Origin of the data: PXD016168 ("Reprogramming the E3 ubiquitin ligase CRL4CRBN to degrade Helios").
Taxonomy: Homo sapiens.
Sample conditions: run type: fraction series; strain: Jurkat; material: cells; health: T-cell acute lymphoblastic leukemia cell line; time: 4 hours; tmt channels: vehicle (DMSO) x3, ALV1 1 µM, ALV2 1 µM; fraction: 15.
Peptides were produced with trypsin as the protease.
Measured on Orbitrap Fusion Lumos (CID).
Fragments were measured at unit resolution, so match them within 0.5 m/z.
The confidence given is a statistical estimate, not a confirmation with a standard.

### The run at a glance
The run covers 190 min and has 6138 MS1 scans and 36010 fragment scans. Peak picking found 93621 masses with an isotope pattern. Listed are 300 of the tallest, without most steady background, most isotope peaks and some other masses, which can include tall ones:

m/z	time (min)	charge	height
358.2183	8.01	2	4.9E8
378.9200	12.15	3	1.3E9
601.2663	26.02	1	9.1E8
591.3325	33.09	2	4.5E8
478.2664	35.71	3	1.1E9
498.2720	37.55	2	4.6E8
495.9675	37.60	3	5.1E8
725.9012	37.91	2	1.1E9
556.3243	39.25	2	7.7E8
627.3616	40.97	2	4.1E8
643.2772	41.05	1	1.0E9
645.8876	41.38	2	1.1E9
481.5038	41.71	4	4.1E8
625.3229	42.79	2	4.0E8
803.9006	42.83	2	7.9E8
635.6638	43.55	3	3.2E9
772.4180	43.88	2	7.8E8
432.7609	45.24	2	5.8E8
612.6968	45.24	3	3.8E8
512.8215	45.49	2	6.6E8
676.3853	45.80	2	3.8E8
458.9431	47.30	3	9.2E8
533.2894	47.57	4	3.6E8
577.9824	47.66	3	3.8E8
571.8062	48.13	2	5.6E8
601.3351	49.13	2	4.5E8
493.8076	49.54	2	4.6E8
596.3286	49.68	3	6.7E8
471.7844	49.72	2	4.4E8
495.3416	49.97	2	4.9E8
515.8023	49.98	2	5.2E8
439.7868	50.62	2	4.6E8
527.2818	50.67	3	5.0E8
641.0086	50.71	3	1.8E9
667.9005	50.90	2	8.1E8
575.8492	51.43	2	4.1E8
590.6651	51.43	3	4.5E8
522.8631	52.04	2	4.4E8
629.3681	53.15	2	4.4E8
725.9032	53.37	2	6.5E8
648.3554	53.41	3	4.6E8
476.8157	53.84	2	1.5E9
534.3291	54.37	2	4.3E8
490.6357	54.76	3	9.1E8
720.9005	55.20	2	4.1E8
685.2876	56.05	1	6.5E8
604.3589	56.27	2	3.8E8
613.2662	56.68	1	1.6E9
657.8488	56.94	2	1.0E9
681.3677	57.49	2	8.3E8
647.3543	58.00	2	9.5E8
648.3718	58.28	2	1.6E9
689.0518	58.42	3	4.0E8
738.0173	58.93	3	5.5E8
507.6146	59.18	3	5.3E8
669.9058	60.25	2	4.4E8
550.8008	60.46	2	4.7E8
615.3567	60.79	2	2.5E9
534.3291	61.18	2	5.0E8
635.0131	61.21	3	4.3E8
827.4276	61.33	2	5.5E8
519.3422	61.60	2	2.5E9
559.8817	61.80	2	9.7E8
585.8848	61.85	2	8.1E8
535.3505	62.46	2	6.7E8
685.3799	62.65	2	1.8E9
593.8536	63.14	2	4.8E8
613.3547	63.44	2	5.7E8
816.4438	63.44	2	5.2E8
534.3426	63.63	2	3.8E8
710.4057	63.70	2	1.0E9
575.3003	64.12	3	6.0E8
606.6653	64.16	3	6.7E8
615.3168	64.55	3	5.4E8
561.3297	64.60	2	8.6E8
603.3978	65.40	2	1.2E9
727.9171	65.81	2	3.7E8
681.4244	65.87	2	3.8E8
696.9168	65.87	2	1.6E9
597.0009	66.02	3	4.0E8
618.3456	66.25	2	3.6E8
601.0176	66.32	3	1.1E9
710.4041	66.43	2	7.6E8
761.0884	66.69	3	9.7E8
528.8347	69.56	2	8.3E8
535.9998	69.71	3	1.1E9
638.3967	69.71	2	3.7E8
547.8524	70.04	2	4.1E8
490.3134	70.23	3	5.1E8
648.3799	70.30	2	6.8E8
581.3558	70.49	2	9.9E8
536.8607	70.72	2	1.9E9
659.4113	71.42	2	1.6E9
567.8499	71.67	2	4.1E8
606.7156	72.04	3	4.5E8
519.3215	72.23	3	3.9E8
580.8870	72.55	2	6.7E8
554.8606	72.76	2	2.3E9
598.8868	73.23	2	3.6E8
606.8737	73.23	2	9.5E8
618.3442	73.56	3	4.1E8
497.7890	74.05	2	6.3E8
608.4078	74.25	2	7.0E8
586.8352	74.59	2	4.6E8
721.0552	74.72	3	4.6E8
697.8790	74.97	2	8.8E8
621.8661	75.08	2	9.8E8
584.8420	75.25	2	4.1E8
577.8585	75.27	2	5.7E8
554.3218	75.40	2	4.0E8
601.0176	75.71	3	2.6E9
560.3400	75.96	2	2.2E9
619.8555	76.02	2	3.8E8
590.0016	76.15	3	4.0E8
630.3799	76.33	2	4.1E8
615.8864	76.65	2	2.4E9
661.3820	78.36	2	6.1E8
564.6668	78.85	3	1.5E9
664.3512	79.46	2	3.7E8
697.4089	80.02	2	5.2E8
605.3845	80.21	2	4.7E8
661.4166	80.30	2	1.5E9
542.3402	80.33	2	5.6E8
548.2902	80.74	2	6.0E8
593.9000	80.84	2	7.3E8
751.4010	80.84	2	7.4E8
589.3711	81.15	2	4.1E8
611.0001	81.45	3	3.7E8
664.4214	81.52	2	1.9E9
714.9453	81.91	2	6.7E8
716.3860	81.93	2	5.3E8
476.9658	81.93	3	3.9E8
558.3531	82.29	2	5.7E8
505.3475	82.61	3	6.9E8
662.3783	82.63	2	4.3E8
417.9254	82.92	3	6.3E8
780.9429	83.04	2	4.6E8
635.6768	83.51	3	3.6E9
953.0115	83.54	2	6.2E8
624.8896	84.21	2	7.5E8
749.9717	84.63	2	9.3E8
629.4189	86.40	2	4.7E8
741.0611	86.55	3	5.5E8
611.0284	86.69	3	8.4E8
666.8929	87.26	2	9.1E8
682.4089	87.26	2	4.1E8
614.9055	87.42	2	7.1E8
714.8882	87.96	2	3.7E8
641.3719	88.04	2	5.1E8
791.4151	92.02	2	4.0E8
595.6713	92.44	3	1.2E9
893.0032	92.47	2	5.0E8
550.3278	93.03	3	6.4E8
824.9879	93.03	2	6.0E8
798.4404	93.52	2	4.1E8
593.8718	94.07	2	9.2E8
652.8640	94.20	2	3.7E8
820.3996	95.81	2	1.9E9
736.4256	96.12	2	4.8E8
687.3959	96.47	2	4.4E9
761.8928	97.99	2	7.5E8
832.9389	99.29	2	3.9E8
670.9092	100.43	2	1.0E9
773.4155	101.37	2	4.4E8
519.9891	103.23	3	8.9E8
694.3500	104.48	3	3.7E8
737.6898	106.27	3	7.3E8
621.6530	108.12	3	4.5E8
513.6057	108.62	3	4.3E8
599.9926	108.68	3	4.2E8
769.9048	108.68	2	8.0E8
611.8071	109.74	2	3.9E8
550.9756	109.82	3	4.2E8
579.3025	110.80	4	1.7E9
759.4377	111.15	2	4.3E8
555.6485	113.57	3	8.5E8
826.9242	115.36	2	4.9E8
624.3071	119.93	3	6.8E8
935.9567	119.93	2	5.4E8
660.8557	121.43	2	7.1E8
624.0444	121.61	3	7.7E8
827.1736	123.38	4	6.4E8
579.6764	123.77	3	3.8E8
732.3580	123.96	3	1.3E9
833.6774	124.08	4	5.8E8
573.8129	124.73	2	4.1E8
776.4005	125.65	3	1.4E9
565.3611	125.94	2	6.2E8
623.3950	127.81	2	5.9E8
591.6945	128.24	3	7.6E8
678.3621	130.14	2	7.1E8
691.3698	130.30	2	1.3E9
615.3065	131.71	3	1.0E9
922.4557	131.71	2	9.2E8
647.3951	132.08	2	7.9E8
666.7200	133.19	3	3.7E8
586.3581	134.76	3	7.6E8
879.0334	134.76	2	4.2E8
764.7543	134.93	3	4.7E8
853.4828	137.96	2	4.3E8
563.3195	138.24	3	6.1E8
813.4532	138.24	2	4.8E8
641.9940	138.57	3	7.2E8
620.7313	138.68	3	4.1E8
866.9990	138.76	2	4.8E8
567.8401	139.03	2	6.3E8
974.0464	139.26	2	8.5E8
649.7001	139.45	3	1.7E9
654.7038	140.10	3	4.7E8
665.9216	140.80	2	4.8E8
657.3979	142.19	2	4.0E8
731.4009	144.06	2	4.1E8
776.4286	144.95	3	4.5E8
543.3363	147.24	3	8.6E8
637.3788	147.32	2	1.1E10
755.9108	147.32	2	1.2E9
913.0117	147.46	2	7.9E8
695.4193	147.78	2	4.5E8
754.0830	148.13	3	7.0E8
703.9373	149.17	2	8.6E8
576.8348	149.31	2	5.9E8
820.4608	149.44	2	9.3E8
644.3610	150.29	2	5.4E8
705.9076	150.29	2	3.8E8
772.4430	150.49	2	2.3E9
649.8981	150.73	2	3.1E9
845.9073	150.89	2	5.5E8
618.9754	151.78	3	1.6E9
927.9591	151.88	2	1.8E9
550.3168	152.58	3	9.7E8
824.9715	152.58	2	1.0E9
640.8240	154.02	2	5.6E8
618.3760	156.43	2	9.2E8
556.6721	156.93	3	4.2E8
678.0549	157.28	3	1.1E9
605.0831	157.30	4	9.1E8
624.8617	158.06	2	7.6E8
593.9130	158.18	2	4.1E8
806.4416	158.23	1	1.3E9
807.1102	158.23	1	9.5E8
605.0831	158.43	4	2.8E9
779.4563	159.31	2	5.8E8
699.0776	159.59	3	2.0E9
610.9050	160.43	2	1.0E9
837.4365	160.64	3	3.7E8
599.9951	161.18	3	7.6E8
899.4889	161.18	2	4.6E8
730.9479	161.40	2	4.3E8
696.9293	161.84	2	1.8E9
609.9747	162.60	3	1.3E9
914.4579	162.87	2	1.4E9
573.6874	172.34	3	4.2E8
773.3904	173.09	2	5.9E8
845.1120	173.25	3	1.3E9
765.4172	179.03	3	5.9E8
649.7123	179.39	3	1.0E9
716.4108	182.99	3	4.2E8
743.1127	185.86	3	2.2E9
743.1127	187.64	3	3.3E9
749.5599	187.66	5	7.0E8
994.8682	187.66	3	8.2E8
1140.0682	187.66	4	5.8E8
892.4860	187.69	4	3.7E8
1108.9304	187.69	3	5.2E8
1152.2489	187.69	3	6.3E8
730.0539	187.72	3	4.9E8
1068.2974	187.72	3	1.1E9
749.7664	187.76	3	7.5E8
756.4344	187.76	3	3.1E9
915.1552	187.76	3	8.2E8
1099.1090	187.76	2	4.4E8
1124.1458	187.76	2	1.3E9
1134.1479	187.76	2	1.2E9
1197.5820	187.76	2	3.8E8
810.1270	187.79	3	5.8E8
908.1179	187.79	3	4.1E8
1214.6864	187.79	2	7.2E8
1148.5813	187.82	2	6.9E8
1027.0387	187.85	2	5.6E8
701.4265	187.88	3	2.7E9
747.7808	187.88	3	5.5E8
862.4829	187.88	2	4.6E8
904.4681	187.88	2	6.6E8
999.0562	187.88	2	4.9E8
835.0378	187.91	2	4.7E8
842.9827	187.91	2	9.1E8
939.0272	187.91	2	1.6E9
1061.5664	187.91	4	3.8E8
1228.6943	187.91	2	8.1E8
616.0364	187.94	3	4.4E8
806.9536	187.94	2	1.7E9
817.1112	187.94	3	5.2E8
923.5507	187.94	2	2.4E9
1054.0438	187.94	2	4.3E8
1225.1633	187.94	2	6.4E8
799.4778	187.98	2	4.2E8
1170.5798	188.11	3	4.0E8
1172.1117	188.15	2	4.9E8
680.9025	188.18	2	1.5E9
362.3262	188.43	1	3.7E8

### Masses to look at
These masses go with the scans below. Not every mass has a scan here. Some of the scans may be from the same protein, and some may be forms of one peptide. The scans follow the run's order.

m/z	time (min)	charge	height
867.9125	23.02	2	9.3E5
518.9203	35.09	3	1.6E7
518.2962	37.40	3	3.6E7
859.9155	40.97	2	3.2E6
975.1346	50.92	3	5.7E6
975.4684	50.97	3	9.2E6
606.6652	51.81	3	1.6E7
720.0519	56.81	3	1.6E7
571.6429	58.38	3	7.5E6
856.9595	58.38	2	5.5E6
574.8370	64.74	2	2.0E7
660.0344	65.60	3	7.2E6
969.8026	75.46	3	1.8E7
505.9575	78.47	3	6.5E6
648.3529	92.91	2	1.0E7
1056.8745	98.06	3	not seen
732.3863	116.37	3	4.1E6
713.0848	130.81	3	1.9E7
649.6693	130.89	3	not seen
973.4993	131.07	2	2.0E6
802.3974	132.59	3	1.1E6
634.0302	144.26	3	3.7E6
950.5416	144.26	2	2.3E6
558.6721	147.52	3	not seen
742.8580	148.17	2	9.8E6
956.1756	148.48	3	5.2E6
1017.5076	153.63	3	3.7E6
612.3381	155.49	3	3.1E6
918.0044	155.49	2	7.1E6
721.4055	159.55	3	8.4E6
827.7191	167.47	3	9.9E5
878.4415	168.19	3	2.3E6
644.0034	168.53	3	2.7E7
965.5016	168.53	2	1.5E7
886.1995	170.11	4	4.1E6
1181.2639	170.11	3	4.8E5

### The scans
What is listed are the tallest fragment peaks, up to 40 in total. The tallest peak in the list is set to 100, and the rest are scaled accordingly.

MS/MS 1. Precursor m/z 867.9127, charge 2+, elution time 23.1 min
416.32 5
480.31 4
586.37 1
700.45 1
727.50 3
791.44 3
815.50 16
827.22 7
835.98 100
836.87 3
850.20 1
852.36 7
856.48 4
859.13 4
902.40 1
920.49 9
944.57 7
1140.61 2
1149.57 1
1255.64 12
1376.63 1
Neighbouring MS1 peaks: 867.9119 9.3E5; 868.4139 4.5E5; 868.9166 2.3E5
Hits: {"[TMT6plex]-ENINDEPVDM[Oxidation]SAR": "99%"}
Source protein: Transcriptional repressor p66-beta (GATAD2B, Q8WXI9)
Assigned peaks:
y4+: 480.31
b3+: 586.37
b4+: 700.45
y7+: 791.44
b5+: 815.50
precursor-H2O++: 859.13
y8-H2O+: 902.40
y8+: 920.49
b6+: 944.57
b8+: 1140.61
y10+: 1149.57
b9+: 1255.64
y12+: 1376.63

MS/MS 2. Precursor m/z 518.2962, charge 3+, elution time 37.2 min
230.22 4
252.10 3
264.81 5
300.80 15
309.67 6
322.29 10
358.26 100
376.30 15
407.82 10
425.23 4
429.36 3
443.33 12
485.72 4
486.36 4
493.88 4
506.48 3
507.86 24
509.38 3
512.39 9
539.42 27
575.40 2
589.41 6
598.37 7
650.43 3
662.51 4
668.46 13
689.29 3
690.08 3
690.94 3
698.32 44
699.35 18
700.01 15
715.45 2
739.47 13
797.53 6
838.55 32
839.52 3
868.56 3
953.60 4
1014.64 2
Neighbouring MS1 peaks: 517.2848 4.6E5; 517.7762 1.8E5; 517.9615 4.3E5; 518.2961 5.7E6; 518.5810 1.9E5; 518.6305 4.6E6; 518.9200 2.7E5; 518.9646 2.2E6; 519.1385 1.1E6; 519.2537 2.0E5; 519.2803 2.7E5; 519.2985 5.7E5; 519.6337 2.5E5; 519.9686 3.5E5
Hits: {"[TMT6plex]-VRDDVAEYK[TMT6plex]": "99%"}
Source protein: Bystin (BYSL, Q13895)
Assigned peaks:
b3++: 300.80
b4++: 358.26
y1+: 376.30
b5++: 407.82
b6++: 443.33
b7++: 507.86
precursor-H2O+++: 512.39
y2+: 539.42
b8++: 589.41
y3-H2O+: 650.43
y3+: 668.46
b4+: 715.45
y4+: 739.47
b5-NH3+: 797.53
y5+: 838.55
y5+ iso1: 839.52
b6-NH3+: 868.56
y6+: 953.60
b7+: 1014.64

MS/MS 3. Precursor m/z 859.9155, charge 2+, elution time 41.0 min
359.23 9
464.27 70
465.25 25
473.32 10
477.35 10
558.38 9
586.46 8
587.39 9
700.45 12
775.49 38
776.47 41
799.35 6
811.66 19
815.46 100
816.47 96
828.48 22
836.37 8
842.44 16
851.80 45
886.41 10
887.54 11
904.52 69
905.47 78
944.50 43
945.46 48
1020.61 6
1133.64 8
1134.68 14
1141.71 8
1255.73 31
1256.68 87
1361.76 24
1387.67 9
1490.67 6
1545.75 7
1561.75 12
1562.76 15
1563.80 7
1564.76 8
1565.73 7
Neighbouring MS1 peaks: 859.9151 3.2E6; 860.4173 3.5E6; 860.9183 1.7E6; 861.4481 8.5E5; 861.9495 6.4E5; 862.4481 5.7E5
Against scan 1, this peptide measures about 15.99 Da lighter. The peaks in common include scan 1's b3+, b4+, b5+, b6+ and b9+. Shifted by that mass: scan 1's y4+ to 464.27, y7+ to 775.49, y8+ to 904.52, y10+ to 1133.64.
Hits: {"[TMT6plex]-ENINDEPVDMSAR": "99%"}
Source protein: Transcriptional repressor p66-beta (GATAD2B, Q8WXI9)
Assigned peaks:
b1+: 359.23
y4+: 464.27
y4+ iso1: 465.25
b2+: 473.32
a3+: 558.38
b3+: 586.46
b4+: 700.45
y7+: 775.49
b5+: 815.46
precursor-NH3++: 851.80
y8-H2O+: 886.41
y8-NH3+: 887.54
y8+: 904.52
b6+: 944.50
y10+: 1133.64
b9+: 1255.73

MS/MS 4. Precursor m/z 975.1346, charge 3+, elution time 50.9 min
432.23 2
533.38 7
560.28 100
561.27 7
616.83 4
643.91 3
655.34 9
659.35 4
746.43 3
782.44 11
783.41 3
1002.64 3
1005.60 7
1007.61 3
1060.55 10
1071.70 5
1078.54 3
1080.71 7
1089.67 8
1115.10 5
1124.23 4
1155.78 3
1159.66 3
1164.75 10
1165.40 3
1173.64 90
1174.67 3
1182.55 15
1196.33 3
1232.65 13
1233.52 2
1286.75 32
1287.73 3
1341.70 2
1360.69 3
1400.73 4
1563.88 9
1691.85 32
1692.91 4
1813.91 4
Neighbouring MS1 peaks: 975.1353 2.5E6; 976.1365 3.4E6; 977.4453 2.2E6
Hits: {"[TMT6plex]-TTTPNM[Oxidation]NPAINYQPQSSSSVPC[Carbamidomethyl]QR": "99%"}
Source protein: Transcriptional repressor p66-beta (GATAD2B, Q8WXI9)
Assigned peaks:
b2+: 432.23
b3+: 533.38
y4+: 560.28
y4+ iso1: 561.27
y11++: 616.83
b10++: 643.91
y5+: 659.35
y6+: 746.43
b12++: 782.44
b16++: 1002.64
b7+: 1005.60
y9+: 1007.61
b18-H2O++: 1080.71
b18++: 1089.67
b19-H2O++: 1124.23
b9+: 1173.64
b9+ iso1: 1174.67
b20++: 1182.55
y21++: 1196.33
y11+: 1232.65
y11+ iso1: 1233.52
b10+: 1286.75
b10+ iso1: 1287.73
y12+: 1360.69
b11+: 1400.73
b12+: 1563.88
b13+: 1691.85
b13+ iso1: 1692.91

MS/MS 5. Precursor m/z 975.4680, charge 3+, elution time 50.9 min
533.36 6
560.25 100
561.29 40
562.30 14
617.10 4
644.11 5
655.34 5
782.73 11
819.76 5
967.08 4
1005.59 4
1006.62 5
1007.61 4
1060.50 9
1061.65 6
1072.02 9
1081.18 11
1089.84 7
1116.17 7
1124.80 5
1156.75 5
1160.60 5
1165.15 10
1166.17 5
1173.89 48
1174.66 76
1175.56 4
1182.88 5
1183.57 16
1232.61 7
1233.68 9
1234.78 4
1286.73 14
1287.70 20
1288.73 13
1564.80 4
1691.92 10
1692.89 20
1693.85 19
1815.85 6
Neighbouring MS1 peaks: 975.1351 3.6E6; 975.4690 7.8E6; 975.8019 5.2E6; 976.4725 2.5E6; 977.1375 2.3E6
Hits: {"[TMT6plex]-TTTPNM[Oxidation]NPAINYQPQSSSSVPC[Carbamidomethyl]QR at M+1": "45%", "[TMT6plex]-TTTPNM[Oxidation]N[Deamidated]PAINYQPQSSSSVPC[Carbamidomethyl]QR": "25%", "[TMT6plex]-TTTPN[Deamidated]M[Oxidation]NPAINYQPQSSSSVPC[Carbamidomethyl]QR": "15%"}
Source protein: Transcriptional repressor p66-beta (GATAD2B, Q8WXI9)
Assigned peaks (top candidate):
b3+: 533.36
y4+: 560.25
y4+ iso1: 561.29
y11++: 617.10
b12++: 782.73
y14++: 819.76
b7+: 1005.59
b18++: 1089.84
b20-H2O++: 1173.89
b20++: 1182.88
y11+: 1232.61
b10+: 1286.73
b13+: 1691.92

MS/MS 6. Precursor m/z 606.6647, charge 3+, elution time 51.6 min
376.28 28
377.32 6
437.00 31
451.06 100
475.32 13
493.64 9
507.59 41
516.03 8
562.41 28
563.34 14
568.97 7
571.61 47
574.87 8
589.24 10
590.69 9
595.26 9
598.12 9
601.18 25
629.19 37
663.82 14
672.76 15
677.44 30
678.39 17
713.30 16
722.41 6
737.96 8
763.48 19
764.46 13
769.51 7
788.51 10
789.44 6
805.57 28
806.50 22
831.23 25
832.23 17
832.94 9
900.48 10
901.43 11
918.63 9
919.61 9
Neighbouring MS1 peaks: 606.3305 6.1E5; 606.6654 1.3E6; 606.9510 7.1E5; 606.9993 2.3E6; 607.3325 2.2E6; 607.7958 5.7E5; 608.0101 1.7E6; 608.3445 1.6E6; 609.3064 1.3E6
Hits: {"[TMT6plex]-EFQEHLQDSVK[TMT6plex]": "99%"}
Source protein: Kinesin-like protein KIF20B (KIF20B, Q96Q89)
Assigned peaks:
y1+: 376.28
y1+ iso1: 377.32
b5++: 451.06
y2+: 475.32
b6++: 507.59
y3+: 562.41
y3+ iso1: 563.34
b7++: 571.61
b8++: 629.19
y4+: 677.44
y4+ iso1: 678.39
b4+: 763.48
y5-NH3+: 788.51
y5-NH3+ iso1: 789.44
y5+: 805.57
b5+: 900.48
y6+: 918.63

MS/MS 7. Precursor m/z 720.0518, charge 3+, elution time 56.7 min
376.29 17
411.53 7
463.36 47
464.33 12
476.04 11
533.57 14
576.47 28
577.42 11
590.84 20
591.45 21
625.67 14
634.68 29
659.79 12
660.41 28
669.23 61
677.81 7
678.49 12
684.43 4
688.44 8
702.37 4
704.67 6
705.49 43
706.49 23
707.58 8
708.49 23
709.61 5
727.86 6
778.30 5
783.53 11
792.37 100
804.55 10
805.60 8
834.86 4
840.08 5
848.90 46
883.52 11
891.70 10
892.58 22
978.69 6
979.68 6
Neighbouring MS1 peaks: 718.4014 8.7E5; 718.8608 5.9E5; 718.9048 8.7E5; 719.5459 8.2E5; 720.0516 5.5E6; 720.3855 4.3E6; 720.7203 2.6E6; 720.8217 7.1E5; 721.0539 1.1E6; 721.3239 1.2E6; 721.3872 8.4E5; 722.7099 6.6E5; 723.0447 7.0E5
Hits: {"[TMT6plex]-AVLGHNEDDSSVEISK[TMT6plex]": "99%"}
Source protein: Fanconi anemia group A protein (FANCA, O15360)
Assigned peaks:
y1+: 376.29
b6++: 411.53
y2+: 463.36
y2+ iso1: 464.33
b7++: 476.04
b8++: 533.57
y3+: 576.47
y3+ iso1: 577.42
b9++: 590.84
b10++: 634.68
y10-H2O++: 660.41
y10++: 669.23
b11++: 677.81
y4-NH3+: 688.44
y4+: 705.49
y4+ iso1: 706.49
b12++: 727.86
b13++: 792.37
y5+: 804.55
b14++: 848.90
y6+: 891.70
y7+: 978.69

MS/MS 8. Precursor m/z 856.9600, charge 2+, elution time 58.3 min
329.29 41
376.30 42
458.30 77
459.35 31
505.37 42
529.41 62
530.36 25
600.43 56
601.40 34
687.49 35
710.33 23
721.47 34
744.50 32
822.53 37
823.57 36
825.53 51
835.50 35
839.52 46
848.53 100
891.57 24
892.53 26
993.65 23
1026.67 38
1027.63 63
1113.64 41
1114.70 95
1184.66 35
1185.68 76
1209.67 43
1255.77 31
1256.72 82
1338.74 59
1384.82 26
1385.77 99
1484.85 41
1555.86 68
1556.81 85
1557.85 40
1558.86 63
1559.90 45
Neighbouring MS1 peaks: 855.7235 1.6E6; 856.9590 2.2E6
Hits: {"[TMT6plex]-VEAASGFTSEEK[TMT6plex]": "99%"}
Source protein: Ubiquitin carboxyl-terminal hydrolase CYLD (CYLD, Q9NQC7)
Assigned peaks:
b1+: 329.29
y1+: 376.30
b2+: 458.30
b2+ iso1: 459.35
y2+: 505.37
b3+: 529.41
b3+ iso1: 530.36
b4+: 600.43
b5+: 687.49
y4+: 721.47
b6+: 744.50
y5+: 822.53
b7+: 891.57
y7+: 1026.67
y8+: 1113.64
y9+: 1184.66
y10+: 1255.77
y11+: 1384.82

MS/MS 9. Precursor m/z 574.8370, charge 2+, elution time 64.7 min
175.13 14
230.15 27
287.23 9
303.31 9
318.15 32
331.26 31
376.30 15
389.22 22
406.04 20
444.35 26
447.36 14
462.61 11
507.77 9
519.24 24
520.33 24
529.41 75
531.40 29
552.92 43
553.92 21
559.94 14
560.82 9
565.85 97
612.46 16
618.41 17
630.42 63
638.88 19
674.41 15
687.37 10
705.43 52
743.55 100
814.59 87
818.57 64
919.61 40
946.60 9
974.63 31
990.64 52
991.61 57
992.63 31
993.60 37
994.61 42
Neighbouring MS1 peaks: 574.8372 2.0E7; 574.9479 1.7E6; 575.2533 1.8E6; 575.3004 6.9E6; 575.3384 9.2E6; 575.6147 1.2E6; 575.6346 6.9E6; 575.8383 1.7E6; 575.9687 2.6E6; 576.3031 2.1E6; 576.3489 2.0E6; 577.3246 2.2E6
Hits: {"[TMT6plex]-TLSVLAC[Carbamidomethyl]R": "99%"}
Source protein: Ethanolamine-phosphate cytidylyltransferase (PCYT2, Q99447)
Assigned peaks:
y1+: 175.13
a1+: 303.31
y2-NH3+: 318.15
b1+: 331.26
y3-NH3+: 389.22
b2+: 444.35
y4+: 519.24
b3+: 531.40
precursor-H2O++: 565.85
b4-H2O+: 612.46
y5+: 618.41
b4+: 630.42
y6-H2O+: 687.37
y6+: 705.43
b5+: 743.55
b6+: 814.59
y7+: 818.57
a7+: 946.60
b7+: 974.63

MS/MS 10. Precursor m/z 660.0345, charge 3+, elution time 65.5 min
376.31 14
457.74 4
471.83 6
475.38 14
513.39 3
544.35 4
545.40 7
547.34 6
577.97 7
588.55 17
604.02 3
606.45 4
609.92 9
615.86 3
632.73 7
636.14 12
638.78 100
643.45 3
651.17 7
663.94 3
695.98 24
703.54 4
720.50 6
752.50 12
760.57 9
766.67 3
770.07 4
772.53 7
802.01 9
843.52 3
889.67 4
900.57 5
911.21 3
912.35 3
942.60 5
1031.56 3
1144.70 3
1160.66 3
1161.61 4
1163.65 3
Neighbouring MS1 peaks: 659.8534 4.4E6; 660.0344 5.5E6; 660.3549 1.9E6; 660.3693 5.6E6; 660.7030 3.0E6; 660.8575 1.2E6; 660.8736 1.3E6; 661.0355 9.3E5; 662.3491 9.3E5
Hits: {"[TMT6plex]-RPASMAVM[Oxidation]EGDLVK[TMT6plex]": "99%"}
Source protein: Rho GTPase-activating protein 17 (ARHGAP17, Q68EM7)
Assigned peaks:
y1+: 376.31
b7++: 471.83
y2+: 475.38
b8++: 545.40
y3+: 588.55
y9++: 604.02
b9++: 609.92
b10++: 638.78
b11++: 695.98
y4+: 703.54
b12++: 752.50
y5+: 760.57
b5+: 772.53
b13++: 802.01
b6+: 843.52
y6+: 889.67
b7+: 942.60

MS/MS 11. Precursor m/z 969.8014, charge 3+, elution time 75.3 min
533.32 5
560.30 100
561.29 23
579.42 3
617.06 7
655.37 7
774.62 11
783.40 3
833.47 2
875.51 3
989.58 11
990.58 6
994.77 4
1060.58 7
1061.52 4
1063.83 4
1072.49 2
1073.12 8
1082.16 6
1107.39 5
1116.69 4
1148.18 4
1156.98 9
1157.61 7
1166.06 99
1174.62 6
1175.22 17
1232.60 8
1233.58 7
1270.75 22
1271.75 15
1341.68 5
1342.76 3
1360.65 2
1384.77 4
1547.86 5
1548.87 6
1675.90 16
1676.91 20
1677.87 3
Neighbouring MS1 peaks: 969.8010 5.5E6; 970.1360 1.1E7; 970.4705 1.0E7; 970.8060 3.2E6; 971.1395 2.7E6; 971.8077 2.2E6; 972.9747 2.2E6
Compared with scan 4, the neutral mass is about 16.00 Da lighter. Shared peaks include that scan's b3+, y4+, y11+, y11++ and y12+. Shifted by that mass: that scan's b7+ to 989.58, b9+ to 1157.61, b10+ to 1270.75, b11+ to 1384.77, b12+ to 1547.86.
Hits: {"[TMT6plex]-TTTPNMNPAINYQPQSSSSVPC[Carbamidomethyl]QR": "90%"}
Source protein: Transcriptional repressor p66-beta (GATAD2B, Q8WXI9)
Assigned peaks:
b3+: 533.32
y4+: 560.30
y4+ iso1: 561.29
y11++: 617.06
b12++: 774.62
y7+: 833.47
b6+: 875.51
b7+: 989.58
b7+ iso1: 990.58
b16++: 994.77
b18-H2O++: 1072.49
b9+: 1157.61
b20-H2O++ or b20-NH3++: 1166.06
b20++: 1174.62
y11+: 1232.60
y11+ iso1: 1233.58
b10+: 1270.75
b10+ iso1: 1271.75
y12+: 1360.65
b11+: 1384.77
b12+: 1547.86
b12+ iso1: 1548.87
b13+: 1675.90
b13+ iso1: 1676.91

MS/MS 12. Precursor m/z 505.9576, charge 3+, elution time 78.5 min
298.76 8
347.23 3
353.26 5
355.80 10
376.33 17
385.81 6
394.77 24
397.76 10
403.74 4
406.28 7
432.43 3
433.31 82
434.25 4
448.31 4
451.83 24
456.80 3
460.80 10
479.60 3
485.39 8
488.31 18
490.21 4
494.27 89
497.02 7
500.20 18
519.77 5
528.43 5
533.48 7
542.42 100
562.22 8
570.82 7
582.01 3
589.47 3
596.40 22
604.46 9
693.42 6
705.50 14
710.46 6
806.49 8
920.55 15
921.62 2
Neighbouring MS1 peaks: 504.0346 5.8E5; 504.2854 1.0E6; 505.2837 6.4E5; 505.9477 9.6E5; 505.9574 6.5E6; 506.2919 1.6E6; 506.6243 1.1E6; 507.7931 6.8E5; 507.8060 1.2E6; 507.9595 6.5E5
Hits: {"[TMT6plex]-VFGATTNYGK[TMT6plex]": "99%"}
Source protein: E3 SUMO-protein ligase ZBED1 (ZBED1, O96006)
Assigned peaks:
y3++: 298.76
b5++: 353.26
y4++: 355.80
y1+: 376.33
b6-H2O++: 394.77
b6++: 403.74
y5++: 406.28
y2+: 433.31
y2+ iso1: 434.25
b7-H2O++: 451.83
y6++: 456.80
b7++: 460.80
precursor-H2O+++: 500.20
b8++: 542.42
b9++: 570.82
y3+: 596.40
b4+: 604.46
y4-NH3+: 693.42
b5+: 705.50
y4+: 710.46
b6+: 806.49
b7+: 920.55
b7+ iso1: 921.62

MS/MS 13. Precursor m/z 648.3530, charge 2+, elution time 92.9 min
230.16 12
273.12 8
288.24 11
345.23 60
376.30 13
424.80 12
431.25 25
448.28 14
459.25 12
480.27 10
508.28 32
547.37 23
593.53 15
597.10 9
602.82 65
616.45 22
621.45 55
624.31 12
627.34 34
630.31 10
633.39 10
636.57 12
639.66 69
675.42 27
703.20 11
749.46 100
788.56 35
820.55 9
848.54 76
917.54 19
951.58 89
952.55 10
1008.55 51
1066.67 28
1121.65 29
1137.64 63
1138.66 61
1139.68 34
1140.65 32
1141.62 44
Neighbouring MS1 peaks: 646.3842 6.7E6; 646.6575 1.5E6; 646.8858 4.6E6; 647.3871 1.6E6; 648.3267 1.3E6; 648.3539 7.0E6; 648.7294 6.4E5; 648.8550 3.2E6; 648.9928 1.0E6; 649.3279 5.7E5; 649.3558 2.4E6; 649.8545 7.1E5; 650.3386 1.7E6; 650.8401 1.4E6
Hits: {"[TMT6plex]-DYLQVC[Carbamidomethyl]LR": "99%"}
Source protein: Kinesin-like protein KIF20B (KIF20B, Q96Q89)
Assigned peaks:
y2+: 288.24
b1+: 345.23
y3-NH3+: 431.25
y3+: 448.28
a2+: 480.27
b2+: 508.28
y4+: 547.37
a3+: 593.53
b3+: 621.45
precursor-H2O++: 639.66
y5+: 675.42
b4+: 749.46
y6+: 788.56
a5+: 820.55
b5+: 848.54
y7+: 951.58
y7+ iso1: 952.55
b6+: 1008.55
b7+: 1121.65

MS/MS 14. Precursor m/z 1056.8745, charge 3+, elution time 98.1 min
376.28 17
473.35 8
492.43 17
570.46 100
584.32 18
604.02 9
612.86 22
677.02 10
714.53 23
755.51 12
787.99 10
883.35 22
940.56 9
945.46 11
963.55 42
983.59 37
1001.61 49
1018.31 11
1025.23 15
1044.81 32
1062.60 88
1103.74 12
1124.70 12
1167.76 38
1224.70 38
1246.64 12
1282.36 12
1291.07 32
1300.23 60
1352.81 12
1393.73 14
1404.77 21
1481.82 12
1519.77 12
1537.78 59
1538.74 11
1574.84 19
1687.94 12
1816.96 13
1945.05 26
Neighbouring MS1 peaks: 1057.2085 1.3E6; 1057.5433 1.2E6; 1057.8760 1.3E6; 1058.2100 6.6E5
Hits: {"[TMT6plex]-AESSSGGGTVPSSAGILEQGPSPGDGSPPK[TMT6plex]": "99%"}
Source protein: Rho GTPase-activating protein 17 (ARHGAP17, Q68EM7)
Assigned peaks:
y1+: 376.28
y2+: 473.35
y8++: 492.43
y3+: 570.46
y10++: 584.32
y11++: 612.86
y12++: 677.02
y5+: 714.53
b16++: 787.99
y16++: 883.35
b9-H2O+: 945.46
b9+: 963.55
y8+: 983.59
b20++: 1001.61
b10+: 1062.60
y21++: 1103.74
y10+: 1167.76
y11+: 1224.70
b12+: 1246.64
b27-H2O++: 1291.07
b27++: 1300.23
y12+: 1352.81
b14+: 1404.77
y13+: 1481.82
b16+: 1574.84
b17+: 1687.94
b18+: 1816.96
b19+: 1945.05

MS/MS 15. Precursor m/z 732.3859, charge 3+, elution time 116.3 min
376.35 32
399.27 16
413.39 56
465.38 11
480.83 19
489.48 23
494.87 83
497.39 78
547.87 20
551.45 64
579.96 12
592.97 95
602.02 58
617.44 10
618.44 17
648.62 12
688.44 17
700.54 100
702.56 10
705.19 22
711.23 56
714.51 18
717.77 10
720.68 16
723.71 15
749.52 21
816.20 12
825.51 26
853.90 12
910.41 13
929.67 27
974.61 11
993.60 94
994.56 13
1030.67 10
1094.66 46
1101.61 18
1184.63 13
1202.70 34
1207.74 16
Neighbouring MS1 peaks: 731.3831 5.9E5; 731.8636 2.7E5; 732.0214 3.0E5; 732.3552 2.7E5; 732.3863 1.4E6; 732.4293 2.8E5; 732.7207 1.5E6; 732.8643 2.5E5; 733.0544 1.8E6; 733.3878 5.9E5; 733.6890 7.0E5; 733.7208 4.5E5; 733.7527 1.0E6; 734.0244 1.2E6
Hits: {"[TMT6plex]-IC[Carbamidomethyl]ANHYITPM[Oxidation]MELK[TMT6plex]": "95%"}
Source protein: Ran-specific GTPase-activating protein (RANBP1, P43487)
Assigned peaks:
y1+: 376.35
b5++: 413.39
y2+: 489.48
b6++: 494.87
y7++: 547.87
b7++: 551.45
b8-H2O++: 592.97
b8++: 602.02
y3+: 618.44
b4+: 688.44
y4+: 749.52
b5+: 825.51
b12++: 853.90
b13++: 910.41
y6+: 993.60
y6+ iso1: 994.56
y7+: 1094.66
b7+: 1101.61
b8-H2O+: 1184.63
b8+: 1202.70
y8+: 1207.74

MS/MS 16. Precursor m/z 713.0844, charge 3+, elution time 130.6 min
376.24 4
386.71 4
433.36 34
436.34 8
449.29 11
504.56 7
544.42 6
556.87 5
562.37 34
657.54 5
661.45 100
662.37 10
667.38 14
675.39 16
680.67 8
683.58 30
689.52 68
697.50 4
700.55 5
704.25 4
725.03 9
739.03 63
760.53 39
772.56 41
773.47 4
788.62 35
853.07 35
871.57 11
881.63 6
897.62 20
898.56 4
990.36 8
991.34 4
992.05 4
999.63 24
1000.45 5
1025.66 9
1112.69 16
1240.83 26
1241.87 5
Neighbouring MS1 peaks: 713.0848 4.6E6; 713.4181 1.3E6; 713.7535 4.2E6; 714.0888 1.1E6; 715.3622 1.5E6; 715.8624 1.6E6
Hits: {"[TMT6plex]-NVTLDVQIQHVVEGK[TMT6plex]": "99%"}
Source protein: Kinesin-like protein KIF20B (KIF20B, Q96Q89)
Assigned peaks:
y1+: 376.24
y2+: 433.36
b6++: 436.34
y6++: 449.29
y7-H2O++: 504.56
b8++: 556.87
y3+: 562.37
b4+: 657.54
y4+: 661.45
y4+ iso1: 662.37
b10-H2O++: 680.67
y10++: 683.58
b10++: 689.52
b11++: 739.03
y5+: 760.53
b5+: 772.56
b5+ iso1: 773.47
b12++: 788.62
b13++: 853.07
b6+: 871.57
b14++: 881.63
y6+: 897.62
y6+ iso1: 898.56
b7+: 999.63
b7+ iso1: 1000.45
y7+: 1025.66
b8+: 1112.69
b9+: 1240.83
b9+ iso1: 1241.87

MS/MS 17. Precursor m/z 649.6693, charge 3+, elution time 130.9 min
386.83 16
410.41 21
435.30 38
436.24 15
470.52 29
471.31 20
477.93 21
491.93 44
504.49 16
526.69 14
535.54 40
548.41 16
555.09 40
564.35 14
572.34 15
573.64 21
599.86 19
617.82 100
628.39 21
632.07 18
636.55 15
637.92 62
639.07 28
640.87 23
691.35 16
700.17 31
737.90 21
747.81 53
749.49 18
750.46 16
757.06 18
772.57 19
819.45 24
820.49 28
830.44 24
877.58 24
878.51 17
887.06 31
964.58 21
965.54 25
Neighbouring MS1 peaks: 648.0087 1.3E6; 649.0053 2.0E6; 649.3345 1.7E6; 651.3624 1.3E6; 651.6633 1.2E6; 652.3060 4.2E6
Hits: {"[TMT6plex]-IAEM[Oxidation]EYSGANSIFLR at M+1": "99%"}
Source protein: Bystin (BYSL, Q13895)
Assigned peaks:
y3+: 435.30
y3+ iso1: 436.24
b6++: 491.93
b7++: 535.54
y4+: 548.41
b8-H2O++: 555.09
b11++: 700.17
y6+: 749.49
b5+: 819.45
y7+: 820.49
y8+ or b14-H2O++: 877.58
y9+: 964.58

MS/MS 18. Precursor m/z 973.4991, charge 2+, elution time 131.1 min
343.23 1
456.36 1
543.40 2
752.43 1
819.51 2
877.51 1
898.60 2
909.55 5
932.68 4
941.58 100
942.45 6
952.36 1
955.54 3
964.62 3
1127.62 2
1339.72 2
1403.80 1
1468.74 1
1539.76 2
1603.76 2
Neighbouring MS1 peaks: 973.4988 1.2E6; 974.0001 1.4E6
Hits: {"[TMT6plex]-IAEM[Oxidation]EYSGANSIFLR": "90%"}
Source protein: Bystin (BYSL, Q13895)
Assigned peaks:
b1+: 343.23
b3+: 543.40
b5+: 819.51
y8+: 877.51
y10+: 1127.62
y14+: 1603.76

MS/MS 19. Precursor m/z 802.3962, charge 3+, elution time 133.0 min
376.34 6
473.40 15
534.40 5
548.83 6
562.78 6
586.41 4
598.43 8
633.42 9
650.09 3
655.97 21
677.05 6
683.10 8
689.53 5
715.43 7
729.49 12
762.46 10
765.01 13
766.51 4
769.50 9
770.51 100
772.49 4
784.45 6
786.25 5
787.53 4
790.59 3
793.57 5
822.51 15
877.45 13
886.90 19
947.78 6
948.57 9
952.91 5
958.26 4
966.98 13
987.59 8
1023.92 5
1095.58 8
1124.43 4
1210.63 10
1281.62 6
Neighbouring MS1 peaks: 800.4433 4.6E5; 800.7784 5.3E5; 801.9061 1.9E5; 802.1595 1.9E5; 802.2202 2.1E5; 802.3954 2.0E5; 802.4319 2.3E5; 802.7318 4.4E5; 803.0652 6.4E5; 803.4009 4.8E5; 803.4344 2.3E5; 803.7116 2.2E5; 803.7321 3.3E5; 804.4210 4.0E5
Hits: {"[TMT6plex]-AWVWNTHADFADEC[Carbamidomethyl]PK[TMT6plex]": "99%"}
Source protein: Ran-specific GTPase-activating protein (RANBP1, P43487)
Assigned peaks:
y1+: 376.34
y2+: 473.40
b7++: 562.78
b3+: 586.41
b8++: 598.43
y3+: 633.42
b9++: 655.97
b10++: 729.49
y4+: 762.46
b11++: 765.01
b4+: 772.49
b12++: 822.51
y5+: 877.45
b13++: 886.90
y6+: 948.57
b14++: 966.98
b6+: 987.59
y7+: 1095.58
y8+: 1210.63
y9+: 1281.62

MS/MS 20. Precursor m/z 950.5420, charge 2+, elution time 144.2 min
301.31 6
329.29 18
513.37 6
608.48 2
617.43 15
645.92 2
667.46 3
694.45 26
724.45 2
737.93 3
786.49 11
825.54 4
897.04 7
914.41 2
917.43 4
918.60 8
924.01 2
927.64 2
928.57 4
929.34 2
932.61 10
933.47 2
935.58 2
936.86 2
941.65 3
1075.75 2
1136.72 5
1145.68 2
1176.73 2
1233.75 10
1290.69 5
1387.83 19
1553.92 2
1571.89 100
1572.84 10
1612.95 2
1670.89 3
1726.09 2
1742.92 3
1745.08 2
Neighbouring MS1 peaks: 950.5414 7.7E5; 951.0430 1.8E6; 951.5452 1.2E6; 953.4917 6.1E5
Hits: {"[TMT6plex]-VPSPGPPTLTSYSVLR": "99%"}
Source protein: Tastin (TROAP, Q12815)
Assigned peaks:
a1+: 301.31
b1+: 329.29
b3+: 513.37
y11-H2O++: 608.48
y11++: 617.43
y12++: 645.92
b5+: 667.46
y13++: 694.45
y6+: 724.45
y14++: 737.93
y15++: 786.49
y7+: 825.54
precursor-H2O++: 941.65
b9+: 1075.75
y10+: 1136.72
b10+: 1176.73
y11+: 1233.75
y12+: 1290.69
y13+: 1387.83
y15-H2O+: 1553.92
y15+: 1571.89
y15+ iso1: 1572.84
b14+: 1612.95
b15+: 1726.09

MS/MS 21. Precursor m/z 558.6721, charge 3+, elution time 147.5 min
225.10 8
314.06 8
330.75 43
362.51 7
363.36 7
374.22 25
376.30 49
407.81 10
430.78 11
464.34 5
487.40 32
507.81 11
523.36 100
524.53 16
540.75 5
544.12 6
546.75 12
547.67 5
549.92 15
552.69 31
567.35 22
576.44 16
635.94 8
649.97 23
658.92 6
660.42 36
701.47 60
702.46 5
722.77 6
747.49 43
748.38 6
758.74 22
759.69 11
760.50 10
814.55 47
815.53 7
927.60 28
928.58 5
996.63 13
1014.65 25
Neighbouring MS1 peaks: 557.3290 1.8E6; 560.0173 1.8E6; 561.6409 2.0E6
Hits: {"[TMT6plex]-AVTAELLSHFK[TMT6plex]": "99%"}
Source protein: Ethanolamine-phosphate cytidylyltransferase (PCYT2, Q99447)
Assigned peaks:
y3++: 330.75
y4++: 374.22
y1+: 376.30
b6++: 407.81
y5++: 430.78
b7++: 464.34
y6++: 487.40
b8++: 507.81
y2+: 523.36
y2+ iso1: 524.53
precursor-H2O+++: 552.69
b9-H2O++: 567.35
b9++: 576.44
b10++: 649.97
y3+: 660.42
b5+: 701.47
b5+ iso1: 702.46
y4+: 747.49
y4+ iso1: 748.38
b6+: 814.55
b6+ iso1: 815.53
b7+: 927.60
b7+ iso1: 928.58
b8-H2O+: 996.63
b8+: 1014.65

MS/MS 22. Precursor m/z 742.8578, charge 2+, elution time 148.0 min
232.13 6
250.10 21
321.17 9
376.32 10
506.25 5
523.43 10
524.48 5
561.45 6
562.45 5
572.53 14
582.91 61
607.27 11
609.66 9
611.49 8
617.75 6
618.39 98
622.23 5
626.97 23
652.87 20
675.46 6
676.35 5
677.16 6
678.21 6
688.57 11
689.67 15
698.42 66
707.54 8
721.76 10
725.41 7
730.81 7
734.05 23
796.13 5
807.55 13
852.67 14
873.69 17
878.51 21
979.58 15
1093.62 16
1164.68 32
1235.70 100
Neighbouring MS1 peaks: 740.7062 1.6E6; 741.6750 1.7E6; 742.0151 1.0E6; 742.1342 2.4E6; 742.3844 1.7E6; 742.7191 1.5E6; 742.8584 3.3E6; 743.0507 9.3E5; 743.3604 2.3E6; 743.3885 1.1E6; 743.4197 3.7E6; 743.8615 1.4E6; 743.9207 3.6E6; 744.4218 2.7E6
Hits: {"[TMT6plex]-LAFDMATNAAC[Carbamidomethyl]A": "99%"}
Source protein: Osteoclast-stimulating factor 1 (OSTF1, Q92882)
Assigned peaks:
y2-H2O+: 232.13
y2+: 250.10
y3+: 321.17
y5+: 506.25
b3+: 561.45
y6+: 607.27
y7+: 678.21
precursor-H2O++: 734.05
b5+: 807.55
b6+: 878.51
b7+: 979.58
b8+: 1093.62
b9+: 1164.68
b10+: 1235.70

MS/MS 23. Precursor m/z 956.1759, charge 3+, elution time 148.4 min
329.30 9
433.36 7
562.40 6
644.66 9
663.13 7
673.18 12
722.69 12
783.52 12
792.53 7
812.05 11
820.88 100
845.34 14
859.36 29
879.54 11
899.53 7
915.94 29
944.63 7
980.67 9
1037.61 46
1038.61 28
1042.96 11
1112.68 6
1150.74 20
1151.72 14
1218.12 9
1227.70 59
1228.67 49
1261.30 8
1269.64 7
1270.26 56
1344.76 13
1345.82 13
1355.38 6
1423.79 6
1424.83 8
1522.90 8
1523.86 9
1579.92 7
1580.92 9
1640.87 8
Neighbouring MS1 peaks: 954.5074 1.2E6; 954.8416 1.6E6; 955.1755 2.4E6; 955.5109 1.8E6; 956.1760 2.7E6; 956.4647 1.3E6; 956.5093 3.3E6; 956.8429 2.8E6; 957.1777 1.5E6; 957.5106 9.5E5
Hits: {"[TMT6plex]-VPLEDLSEDPVVGHLGTSTEEGK[TMT6plex]": "99%"}
Source protein: tRNA (guanine-N(7)-)-methyltransferase (METTL1, Q9UBP6)
Assigned peaks:
b1+: 329.30
y2+: 433.36
y3+: 562.40
y10++: 644.66
b10++: 663.13
y11++: 673.18
y12++: 722.69
b5+: 783.52
y5+: 792.53
y14++: 820.88
b14++: 859.36
y6+: 879.54
b15++: 915.94
y7+: 980.67
y8+: 1037.61
y8+ iso1: 1038.61
y18++: 1042.96
b8+: 1112.68
y9+: 1150.74
y9+ iso1: 1151.72
b9+: 1227.70
b9+ iso1: 1228.67
y11+: 1344.76
y11+ iso1: 1345.82
b11+: 1423.79
b12+: 1522.90
b12+ iso1: 1523.86
b13+: 1579.92

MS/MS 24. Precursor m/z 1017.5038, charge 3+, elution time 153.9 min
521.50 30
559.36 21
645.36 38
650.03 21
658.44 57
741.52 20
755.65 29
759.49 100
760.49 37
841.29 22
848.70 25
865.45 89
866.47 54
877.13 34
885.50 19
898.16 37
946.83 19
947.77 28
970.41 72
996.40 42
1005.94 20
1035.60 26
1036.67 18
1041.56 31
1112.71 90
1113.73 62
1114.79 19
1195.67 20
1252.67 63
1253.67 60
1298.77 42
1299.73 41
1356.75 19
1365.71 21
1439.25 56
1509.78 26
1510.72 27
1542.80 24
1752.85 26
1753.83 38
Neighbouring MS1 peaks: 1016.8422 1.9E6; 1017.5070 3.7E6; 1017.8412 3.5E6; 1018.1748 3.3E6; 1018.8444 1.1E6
Hits: {"[TMT6plex]-EVTVTPNAAWGGEGSLGC[Carbamidomethyl]GIGYGYLHR": "99%"}
Source protein: Golgi reassembly-stacking protein 1 (GORASP1, Q9BQQ3)
Assigned peaks:
b8++: 521.50
b3+: 559.36
y5+: 645.36
b10++: 650.03
b4+: 658.44
b5-H2O+: 741.52
y14++: 755.65
b5+: 759.49
b5+ iso1: 760.49
y16++: 848.70
y7+: 865.45
y7+ iso1: 866.47
y17++: 877.13
y26+++: 898.16
y18++: 970.41
y19++: 1005.94
y9+: 1035.60
y9+ iso1: 1036.67
b9+: 1112.71
b9+ iso1: 1113.73
y10+: 1195.67
y11+: 1252.67
y11+ iso1: 1253.67
b10+: 1298.77
b10+ iso1: 1299.73
y12+: 1365.71
y14+: 1509.78
y14+ iso1: 1510.72
y17+: 1752.85

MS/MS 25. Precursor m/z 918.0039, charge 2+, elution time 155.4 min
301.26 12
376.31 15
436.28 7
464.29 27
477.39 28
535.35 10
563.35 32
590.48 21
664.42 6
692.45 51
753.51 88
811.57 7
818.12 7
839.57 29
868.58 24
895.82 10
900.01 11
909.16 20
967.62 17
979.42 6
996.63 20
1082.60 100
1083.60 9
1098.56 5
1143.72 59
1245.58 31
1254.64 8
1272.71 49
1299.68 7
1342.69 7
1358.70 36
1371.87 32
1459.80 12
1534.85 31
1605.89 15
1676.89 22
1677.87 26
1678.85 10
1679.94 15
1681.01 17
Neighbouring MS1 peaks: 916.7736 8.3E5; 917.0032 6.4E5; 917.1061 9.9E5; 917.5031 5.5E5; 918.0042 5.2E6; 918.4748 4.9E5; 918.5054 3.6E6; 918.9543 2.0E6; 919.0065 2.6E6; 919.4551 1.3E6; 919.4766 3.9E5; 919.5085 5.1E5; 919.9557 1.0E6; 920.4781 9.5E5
Hits: {"[TMT6plex]-AYVEFQDYITK[TMT6plex]": "99%"}
Source protein: Nuclear receptor subfamily 2 group C member 1 (NR2C1, P13056)
Assigned peaks:
b1+: 301.26
y1+: 376.31
a2+: 436.28
b2+: 464.29
y2+: 477.39
a3+: 535.35
b3+: 563.35
y3+: 590.48
a4+: 664.42
b4+: 692.45
y4+: 753.51
a5+: 811.57
b5+: 839.57
y5+: 868.58
precursor-H2O++: 909.16
b6+: 967.62
y6+: 996.63
b7+: 1082.60
b7+ iso1: 1083.60
y7+: 1143.72
b8+: 1245.58
y8-H2O+: 1254.64
y8+: 1272.71
b9+: 1358.70
y9+: 1371.87
b10+: 1459.80
y10+: 1534.85

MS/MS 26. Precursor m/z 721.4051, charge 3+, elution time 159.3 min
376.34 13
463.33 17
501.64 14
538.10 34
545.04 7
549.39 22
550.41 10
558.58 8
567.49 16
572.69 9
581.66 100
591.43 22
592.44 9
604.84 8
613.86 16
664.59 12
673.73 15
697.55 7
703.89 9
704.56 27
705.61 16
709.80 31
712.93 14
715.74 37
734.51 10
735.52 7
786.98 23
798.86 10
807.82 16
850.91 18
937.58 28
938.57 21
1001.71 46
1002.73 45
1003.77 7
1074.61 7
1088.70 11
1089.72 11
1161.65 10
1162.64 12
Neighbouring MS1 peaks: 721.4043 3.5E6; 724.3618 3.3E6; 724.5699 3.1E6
Hits: {"[TMT6plex]-FGDFLQHSPSILQSK[TMT6plex]": "99%"}
Source protein: Kinesin-like protein KIF20B (KIF20B, Q96Q89)
Assigned peaks:
y1+: 376.34
y2+: 463.33
y7++: 501.64
b7++: 538.10
y8++: 545.04
b3+: 549.39
b3+ iso1: 550.41
b8++: 581.66
y3+: 591.43
y3+ iso1: 592.44
b10-H2O++: 664.59
b10++: 673.73
y4+: 704.56
y4+ iso1: 705.61
precursor-H2O+++: 715.74
y12++: 807.82
b13++: 850.91
b6+: 937.58
b6+ iso1: 938.57
y7+: 1001.71
b7+: 1074.61
y8+: 1088.70
b8+: 1161.65

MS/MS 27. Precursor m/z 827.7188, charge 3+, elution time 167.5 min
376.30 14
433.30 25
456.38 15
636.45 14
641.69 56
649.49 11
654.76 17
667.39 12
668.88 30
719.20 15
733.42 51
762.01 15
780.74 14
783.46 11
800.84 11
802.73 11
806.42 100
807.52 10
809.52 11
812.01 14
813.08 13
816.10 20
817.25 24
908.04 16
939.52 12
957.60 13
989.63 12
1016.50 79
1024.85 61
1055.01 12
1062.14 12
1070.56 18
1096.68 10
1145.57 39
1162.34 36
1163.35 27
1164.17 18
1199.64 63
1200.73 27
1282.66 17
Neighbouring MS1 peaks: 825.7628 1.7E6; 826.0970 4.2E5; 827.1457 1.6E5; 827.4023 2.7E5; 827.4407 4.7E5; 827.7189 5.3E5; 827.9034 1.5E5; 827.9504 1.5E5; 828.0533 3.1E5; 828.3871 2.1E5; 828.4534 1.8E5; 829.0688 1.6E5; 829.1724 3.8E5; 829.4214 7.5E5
Hits: {"[TMT6plex]-FMQFSSLEHEGEYYMTPR": "99%"}
Source protein: Calcium uptake protein 2, mitochondrial (MICU2, Q8IYU8)
Assigned peaks:
b3+: 636.45
y10++: 641.69
y5+: 667.39
b9++: 668.88
b10++: 733.42
b11++: 762.01
b4+: 783.46
y13++: 806.42
b13++: 908.04
b6-H2O+: 939.52
b6+: 957.60
b14++: 989.63
y8+: 1016.50
b15++: 1055.01
b7+: 1070.56
b16-H2O++: 1096.68
y9+: 1145.57
b8+: 1199.64
b8+ iso1: 1200.73
y10+: 1282.66

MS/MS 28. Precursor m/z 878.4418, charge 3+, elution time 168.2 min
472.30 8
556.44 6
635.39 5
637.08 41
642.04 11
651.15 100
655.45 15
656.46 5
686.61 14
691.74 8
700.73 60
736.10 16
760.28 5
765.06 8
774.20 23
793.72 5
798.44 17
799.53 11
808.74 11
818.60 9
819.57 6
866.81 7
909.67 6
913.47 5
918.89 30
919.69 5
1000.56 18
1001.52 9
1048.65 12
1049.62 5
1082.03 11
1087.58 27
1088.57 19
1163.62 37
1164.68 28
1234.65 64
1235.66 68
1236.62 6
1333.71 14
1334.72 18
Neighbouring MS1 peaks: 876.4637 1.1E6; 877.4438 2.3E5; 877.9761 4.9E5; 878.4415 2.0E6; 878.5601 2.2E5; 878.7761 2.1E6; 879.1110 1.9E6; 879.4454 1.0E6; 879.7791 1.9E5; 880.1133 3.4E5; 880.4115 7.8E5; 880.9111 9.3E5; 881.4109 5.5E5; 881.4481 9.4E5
Hits: {"[TMT6plex]-LNVVYTEDHVFSSDYYSPLR": "99%"}
Source protein: Ras GTPase-activating protein 3 (RASA3, Q14644)
Assigned peaks:
y4+: 472.30
b3+: 556.44
y5+: 635.39
b9-H2O++: 642.04
b9++: 651.15
b4+: 655.45
b4+ iso1: 656.46
b10++: 700.73
y12++: 736.10
b11-H2O++: 765.06
b11++: 774.20
y13++: 793.72
y6+: 798.44
y6+ iso1: 799.53
b12-H2O++: 808.74
b5+: 818.60
b14-H2O++: 909.67
y7+: 913.47
b14++: 918.89
y8+: 1000.56
y8+ iso1: 1001.52
b7+: 1048.65
b7+ iso1: 1049.62
y9+: 1087.58
y9+ iso1: 1088.57
b8+: 1163.62
b8+ iso1: 1164.68
y10+: 1234.65
y11+: 1333.71

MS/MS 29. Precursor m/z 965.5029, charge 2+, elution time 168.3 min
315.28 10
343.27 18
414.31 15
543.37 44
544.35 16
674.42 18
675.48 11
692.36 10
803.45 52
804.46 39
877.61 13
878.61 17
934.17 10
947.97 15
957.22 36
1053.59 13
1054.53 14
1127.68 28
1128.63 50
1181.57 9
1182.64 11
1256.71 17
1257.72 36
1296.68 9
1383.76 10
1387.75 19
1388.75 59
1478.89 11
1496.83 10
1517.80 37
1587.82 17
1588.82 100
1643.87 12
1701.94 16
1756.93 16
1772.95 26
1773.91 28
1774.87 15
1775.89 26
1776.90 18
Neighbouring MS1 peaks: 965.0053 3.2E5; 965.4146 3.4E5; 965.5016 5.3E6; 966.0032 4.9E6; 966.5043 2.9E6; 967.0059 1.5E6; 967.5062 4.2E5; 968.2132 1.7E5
Against scan 18, the neutral mass is about 15.99 Da lighter. Shared peaks include that scan's b1+, b3+, y8+ and y10+. Moved by the same mass: that scan's b5+ to 803.45, y14+ to 1587.82.
Hits: {"[TMT6plex]-IAEMEYSGANSIFLR": "99%"}
Source protein: Bystin (BYSL, Q13895)
Assigned peaks:
a1+: 315.28
b1+: 343.27
b2+: 414.31
b3+: 543.37
b3+ iso1: 544.35
b4+: 674.42
b5+: 803.45
y8+: 877.61
b7+: 1053.59
y10+: 1127.68
b9+: 1181.57
y11+: 1256.71
y12+: 1387.75
y14+: 1587.82

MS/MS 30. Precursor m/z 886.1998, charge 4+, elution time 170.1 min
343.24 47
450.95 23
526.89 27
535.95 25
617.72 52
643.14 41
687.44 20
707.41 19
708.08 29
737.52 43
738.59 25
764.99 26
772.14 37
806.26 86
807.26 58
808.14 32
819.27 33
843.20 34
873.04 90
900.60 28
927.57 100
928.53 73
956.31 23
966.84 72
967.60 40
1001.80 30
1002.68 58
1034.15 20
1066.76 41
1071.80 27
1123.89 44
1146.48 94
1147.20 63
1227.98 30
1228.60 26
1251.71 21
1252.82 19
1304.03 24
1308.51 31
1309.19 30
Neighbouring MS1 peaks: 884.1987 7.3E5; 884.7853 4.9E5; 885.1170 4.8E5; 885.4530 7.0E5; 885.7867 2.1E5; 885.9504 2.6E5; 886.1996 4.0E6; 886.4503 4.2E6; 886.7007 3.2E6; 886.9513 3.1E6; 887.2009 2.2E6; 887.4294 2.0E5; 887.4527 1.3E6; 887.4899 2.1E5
Hits: {"[TMT6plex]-IPPSLYSTYC[Carbamidomethyl]QAC[Carbamidomethyl]SAAEEK[TMT6plex]PEDAALGVR": "99%"}
Source protein: Fanconi anemia group A protein (FANCA, O15360)
Assigned peaks:
b1+: 343.24
b6++: 450.95
y10++: 643.14
y11++: 707.41
b5+: 737.52
b5+ iso1: 738.59
y12++: 772.14
y14++: 843.20
b6+: 900.60
y9+: 927.57
y9+ iso1: 928.53
b15-H2O++: 956.31
y16++: 966.84
y17++: 1001.80
y19++: 1146.48
y20++: 1227.98
b9+: 1251.71
b9+ iso1: 1252.82
b19++: 1308.51

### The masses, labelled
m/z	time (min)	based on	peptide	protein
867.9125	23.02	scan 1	[TMT6plex]-ENINDEPVDM[Oxidation]SAR	GATAD2B
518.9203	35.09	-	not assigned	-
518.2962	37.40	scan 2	[TMT6plex]-VRDDVAEYK[TMT6plex]	BYSL
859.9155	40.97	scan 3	[TMT6plex]-ENINDEPVDMSAR	GATAD2B
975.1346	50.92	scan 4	[TMT6plex]-TTTPNM[Oxidation]NPAINYQPQSSSSVPC[Carbamidomethyl]QR	GATAD2B
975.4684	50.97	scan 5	[TMT6plex]-TTTPNM[Oxidation]NPAINYQPQSSSSVPC[Carbamidomethyl]QR at M+1 (uncertain)	GATAD2B
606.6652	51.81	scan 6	[TMT6plex]-EFQEHLQDSVK[TMT6plex]	KIF20B
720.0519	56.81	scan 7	[TMT6plex]-AVLGHNEDDSSVEISK[TMT6plex]	FANCA
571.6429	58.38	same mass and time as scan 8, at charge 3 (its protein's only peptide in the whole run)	[TMT6plex]-VEAASGFTSEEK[TMT6plex]	CYLD (rests on one peptide)
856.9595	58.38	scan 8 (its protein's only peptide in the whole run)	[TMT6plex]-VEAASGFTSEEK[TMT6plex]	CYLD (rests on one peptide)
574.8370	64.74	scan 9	[TMT6plex]-TLSVLAC[Carbamidomethyl]R	PCYT2
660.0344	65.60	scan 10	[TMT6plex]-RPASMAVM[Oxidation]EGDLVK[TMT6plex]	ARHGAP17
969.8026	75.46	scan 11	[TMT6plex]-TTTPNMNPAINYQPQSSSSVPC[Carbamidomethyl]QR	GATAD2B
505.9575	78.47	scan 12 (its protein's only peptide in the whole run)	[TMT6plex]-VFGATTNYGK[TMT6plex]	ZBED1 (rests on one peptide)
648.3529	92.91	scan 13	[TMT6plex]-DYLQVC[Carbamidomethyl]LR	KIF20B
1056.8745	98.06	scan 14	[TMT6plex]-AESSSGGGTVPSSAGILEQGPSPGDGSPPK[TMT6plex]	ARHGAP17
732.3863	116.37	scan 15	[TMT6plex]-IC[Carbamidomethyl]ANHYITPM[Oxidation]MELK[TMT6plex]	RANBP1
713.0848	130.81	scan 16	[TMT6plex]-NVTLDVQIQHVVEGK[TMT6plex]	KIF20B
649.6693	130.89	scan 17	[TMT6plex]-IAEM[Oxidation]EYSGANSIFLR at M+1	BYSL
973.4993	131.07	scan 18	[TMT6plex]-IAEM[Oxidation]EYSGANSIFLR	BYSL
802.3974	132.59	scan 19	[TMT6plex]-AWVWNTHADFADEC[Carbamidomethyl]PK[TMT6plex]	RANBP1
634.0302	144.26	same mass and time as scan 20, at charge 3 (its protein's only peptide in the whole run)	[TMT6plex]-VPSPGPPTLTSYSVLR	TROAP (rests on one peptide)
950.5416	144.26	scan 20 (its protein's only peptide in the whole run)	[TMT6plex]-VPSPGPPTLTSYSVLR	TROAP (rests on one peptide)
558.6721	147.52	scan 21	[TMT6plex]-AVTAELLSHFK[TMT6plex]	PCYT2
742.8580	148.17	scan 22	[TMT6plex]-LAFDMATNAAC[Carbamidomethyl]A	OSTF1
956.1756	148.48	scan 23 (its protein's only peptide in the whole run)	[TMT6plex]-VPLEDLSEDPVVGHLGTSTEEGK[TMT6plex]	METTL1 (rests on one peptide)
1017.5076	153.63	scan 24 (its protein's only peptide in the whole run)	[TMT6plex]-EVTVTPNAAWGGEGSLGC[Carbamidomethyl]GIGYGYLHR	GORASP1 (rests on one peptide)
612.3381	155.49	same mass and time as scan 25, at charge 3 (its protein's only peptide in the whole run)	[TMT6plex]-AYVEFQDYITK[TMT6plex]	NR2C1 (rests on one peptide)
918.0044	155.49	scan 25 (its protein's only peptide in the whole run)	[TMT6plex]-AYVEFQDYITK[TMT6plex]	NR2C1 (rests on one peptide)
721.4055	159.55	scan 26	[TMT6plex]-FGDFLQHSPSILQSK[TMT6plex]	KIF20B
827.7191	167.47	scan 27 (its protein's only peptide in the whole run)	[TMT6plex]-FMQFSSLEHEGEYYMTPR	MICU2 (rests on one peptide)
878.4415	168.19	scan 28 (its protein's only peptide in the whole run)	[TMT6plex]-LNVVYTEDHVFSSDYYSPLR	RASA3 (rests on one peptide)
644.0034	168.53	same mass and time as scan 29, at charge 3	[TMT6plex]-IAEMEYSGANSIFLR	BYSL
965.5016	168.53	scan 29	[TMT6plex]-IAEMEYSGANSIFLR	BYSL
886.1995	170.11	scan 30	[TMT6plex]-IPPSLYSTYC[Carbamidomethyl]QAC[Carbamidomethyl]SAAEEK[TMT6plex]PEDAALGVR	FANCA
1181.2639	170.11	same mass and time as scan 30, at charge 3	[TMT6plex]-IPPSLYSTYC[Carbamidomethyl]QAC[Carbamidomethyl]SAAEEK[TMT6plex]PEDAALGVR	FANCA

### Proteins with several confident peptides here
- Scans 1, 3, 4, 5 and 11: 2 peptides of Transcriptional repressor p66-beta (GATAD2B, Q8WXI9). These scans cover residues 98-110 and 287-310 of its 593 residues.
- Scans 2, 17, 18 and 29: 2 peptides of Bystin (BYSL, Q13895). These scans cover residues 258-266 and 329-343 of its 437 residues.
- Scans 6, 13, 16 and 26: 4 peptides of Kinesin-like protein KIF20B (KIF20B, Q96Q89). These scans cover residues 57-64, 1132-1146, 1203-1213 and 1733-1747 of its 1820 residues.
- Scans 7 and 30: 2 peptides of Fanconi anemia group A protein (FANCA, O15360). These scans cover residues 613-640 and 686-701 of its 1455 residues.
- Scans 9 and 21: 2 peptides of Ethanolamine-phosphate cytidylyltransferase (PCYT2, Q99447). These scans cover residues 272-279 and 291-301 of its 389 residues.
- Scans 10 and 14: 2 peptides of Rho GTPase-activating protein 17 (ARHGAP17, Q68EM7). These scans cover residues 481-494 and 549-578 of its 881 residues.
- Scans 15 and 19: 2 peptides of Ran-specific GTPase-activating protein (RANBP1, P43487). These scans cover residues 98-111 and 119-134 of its 201 residues.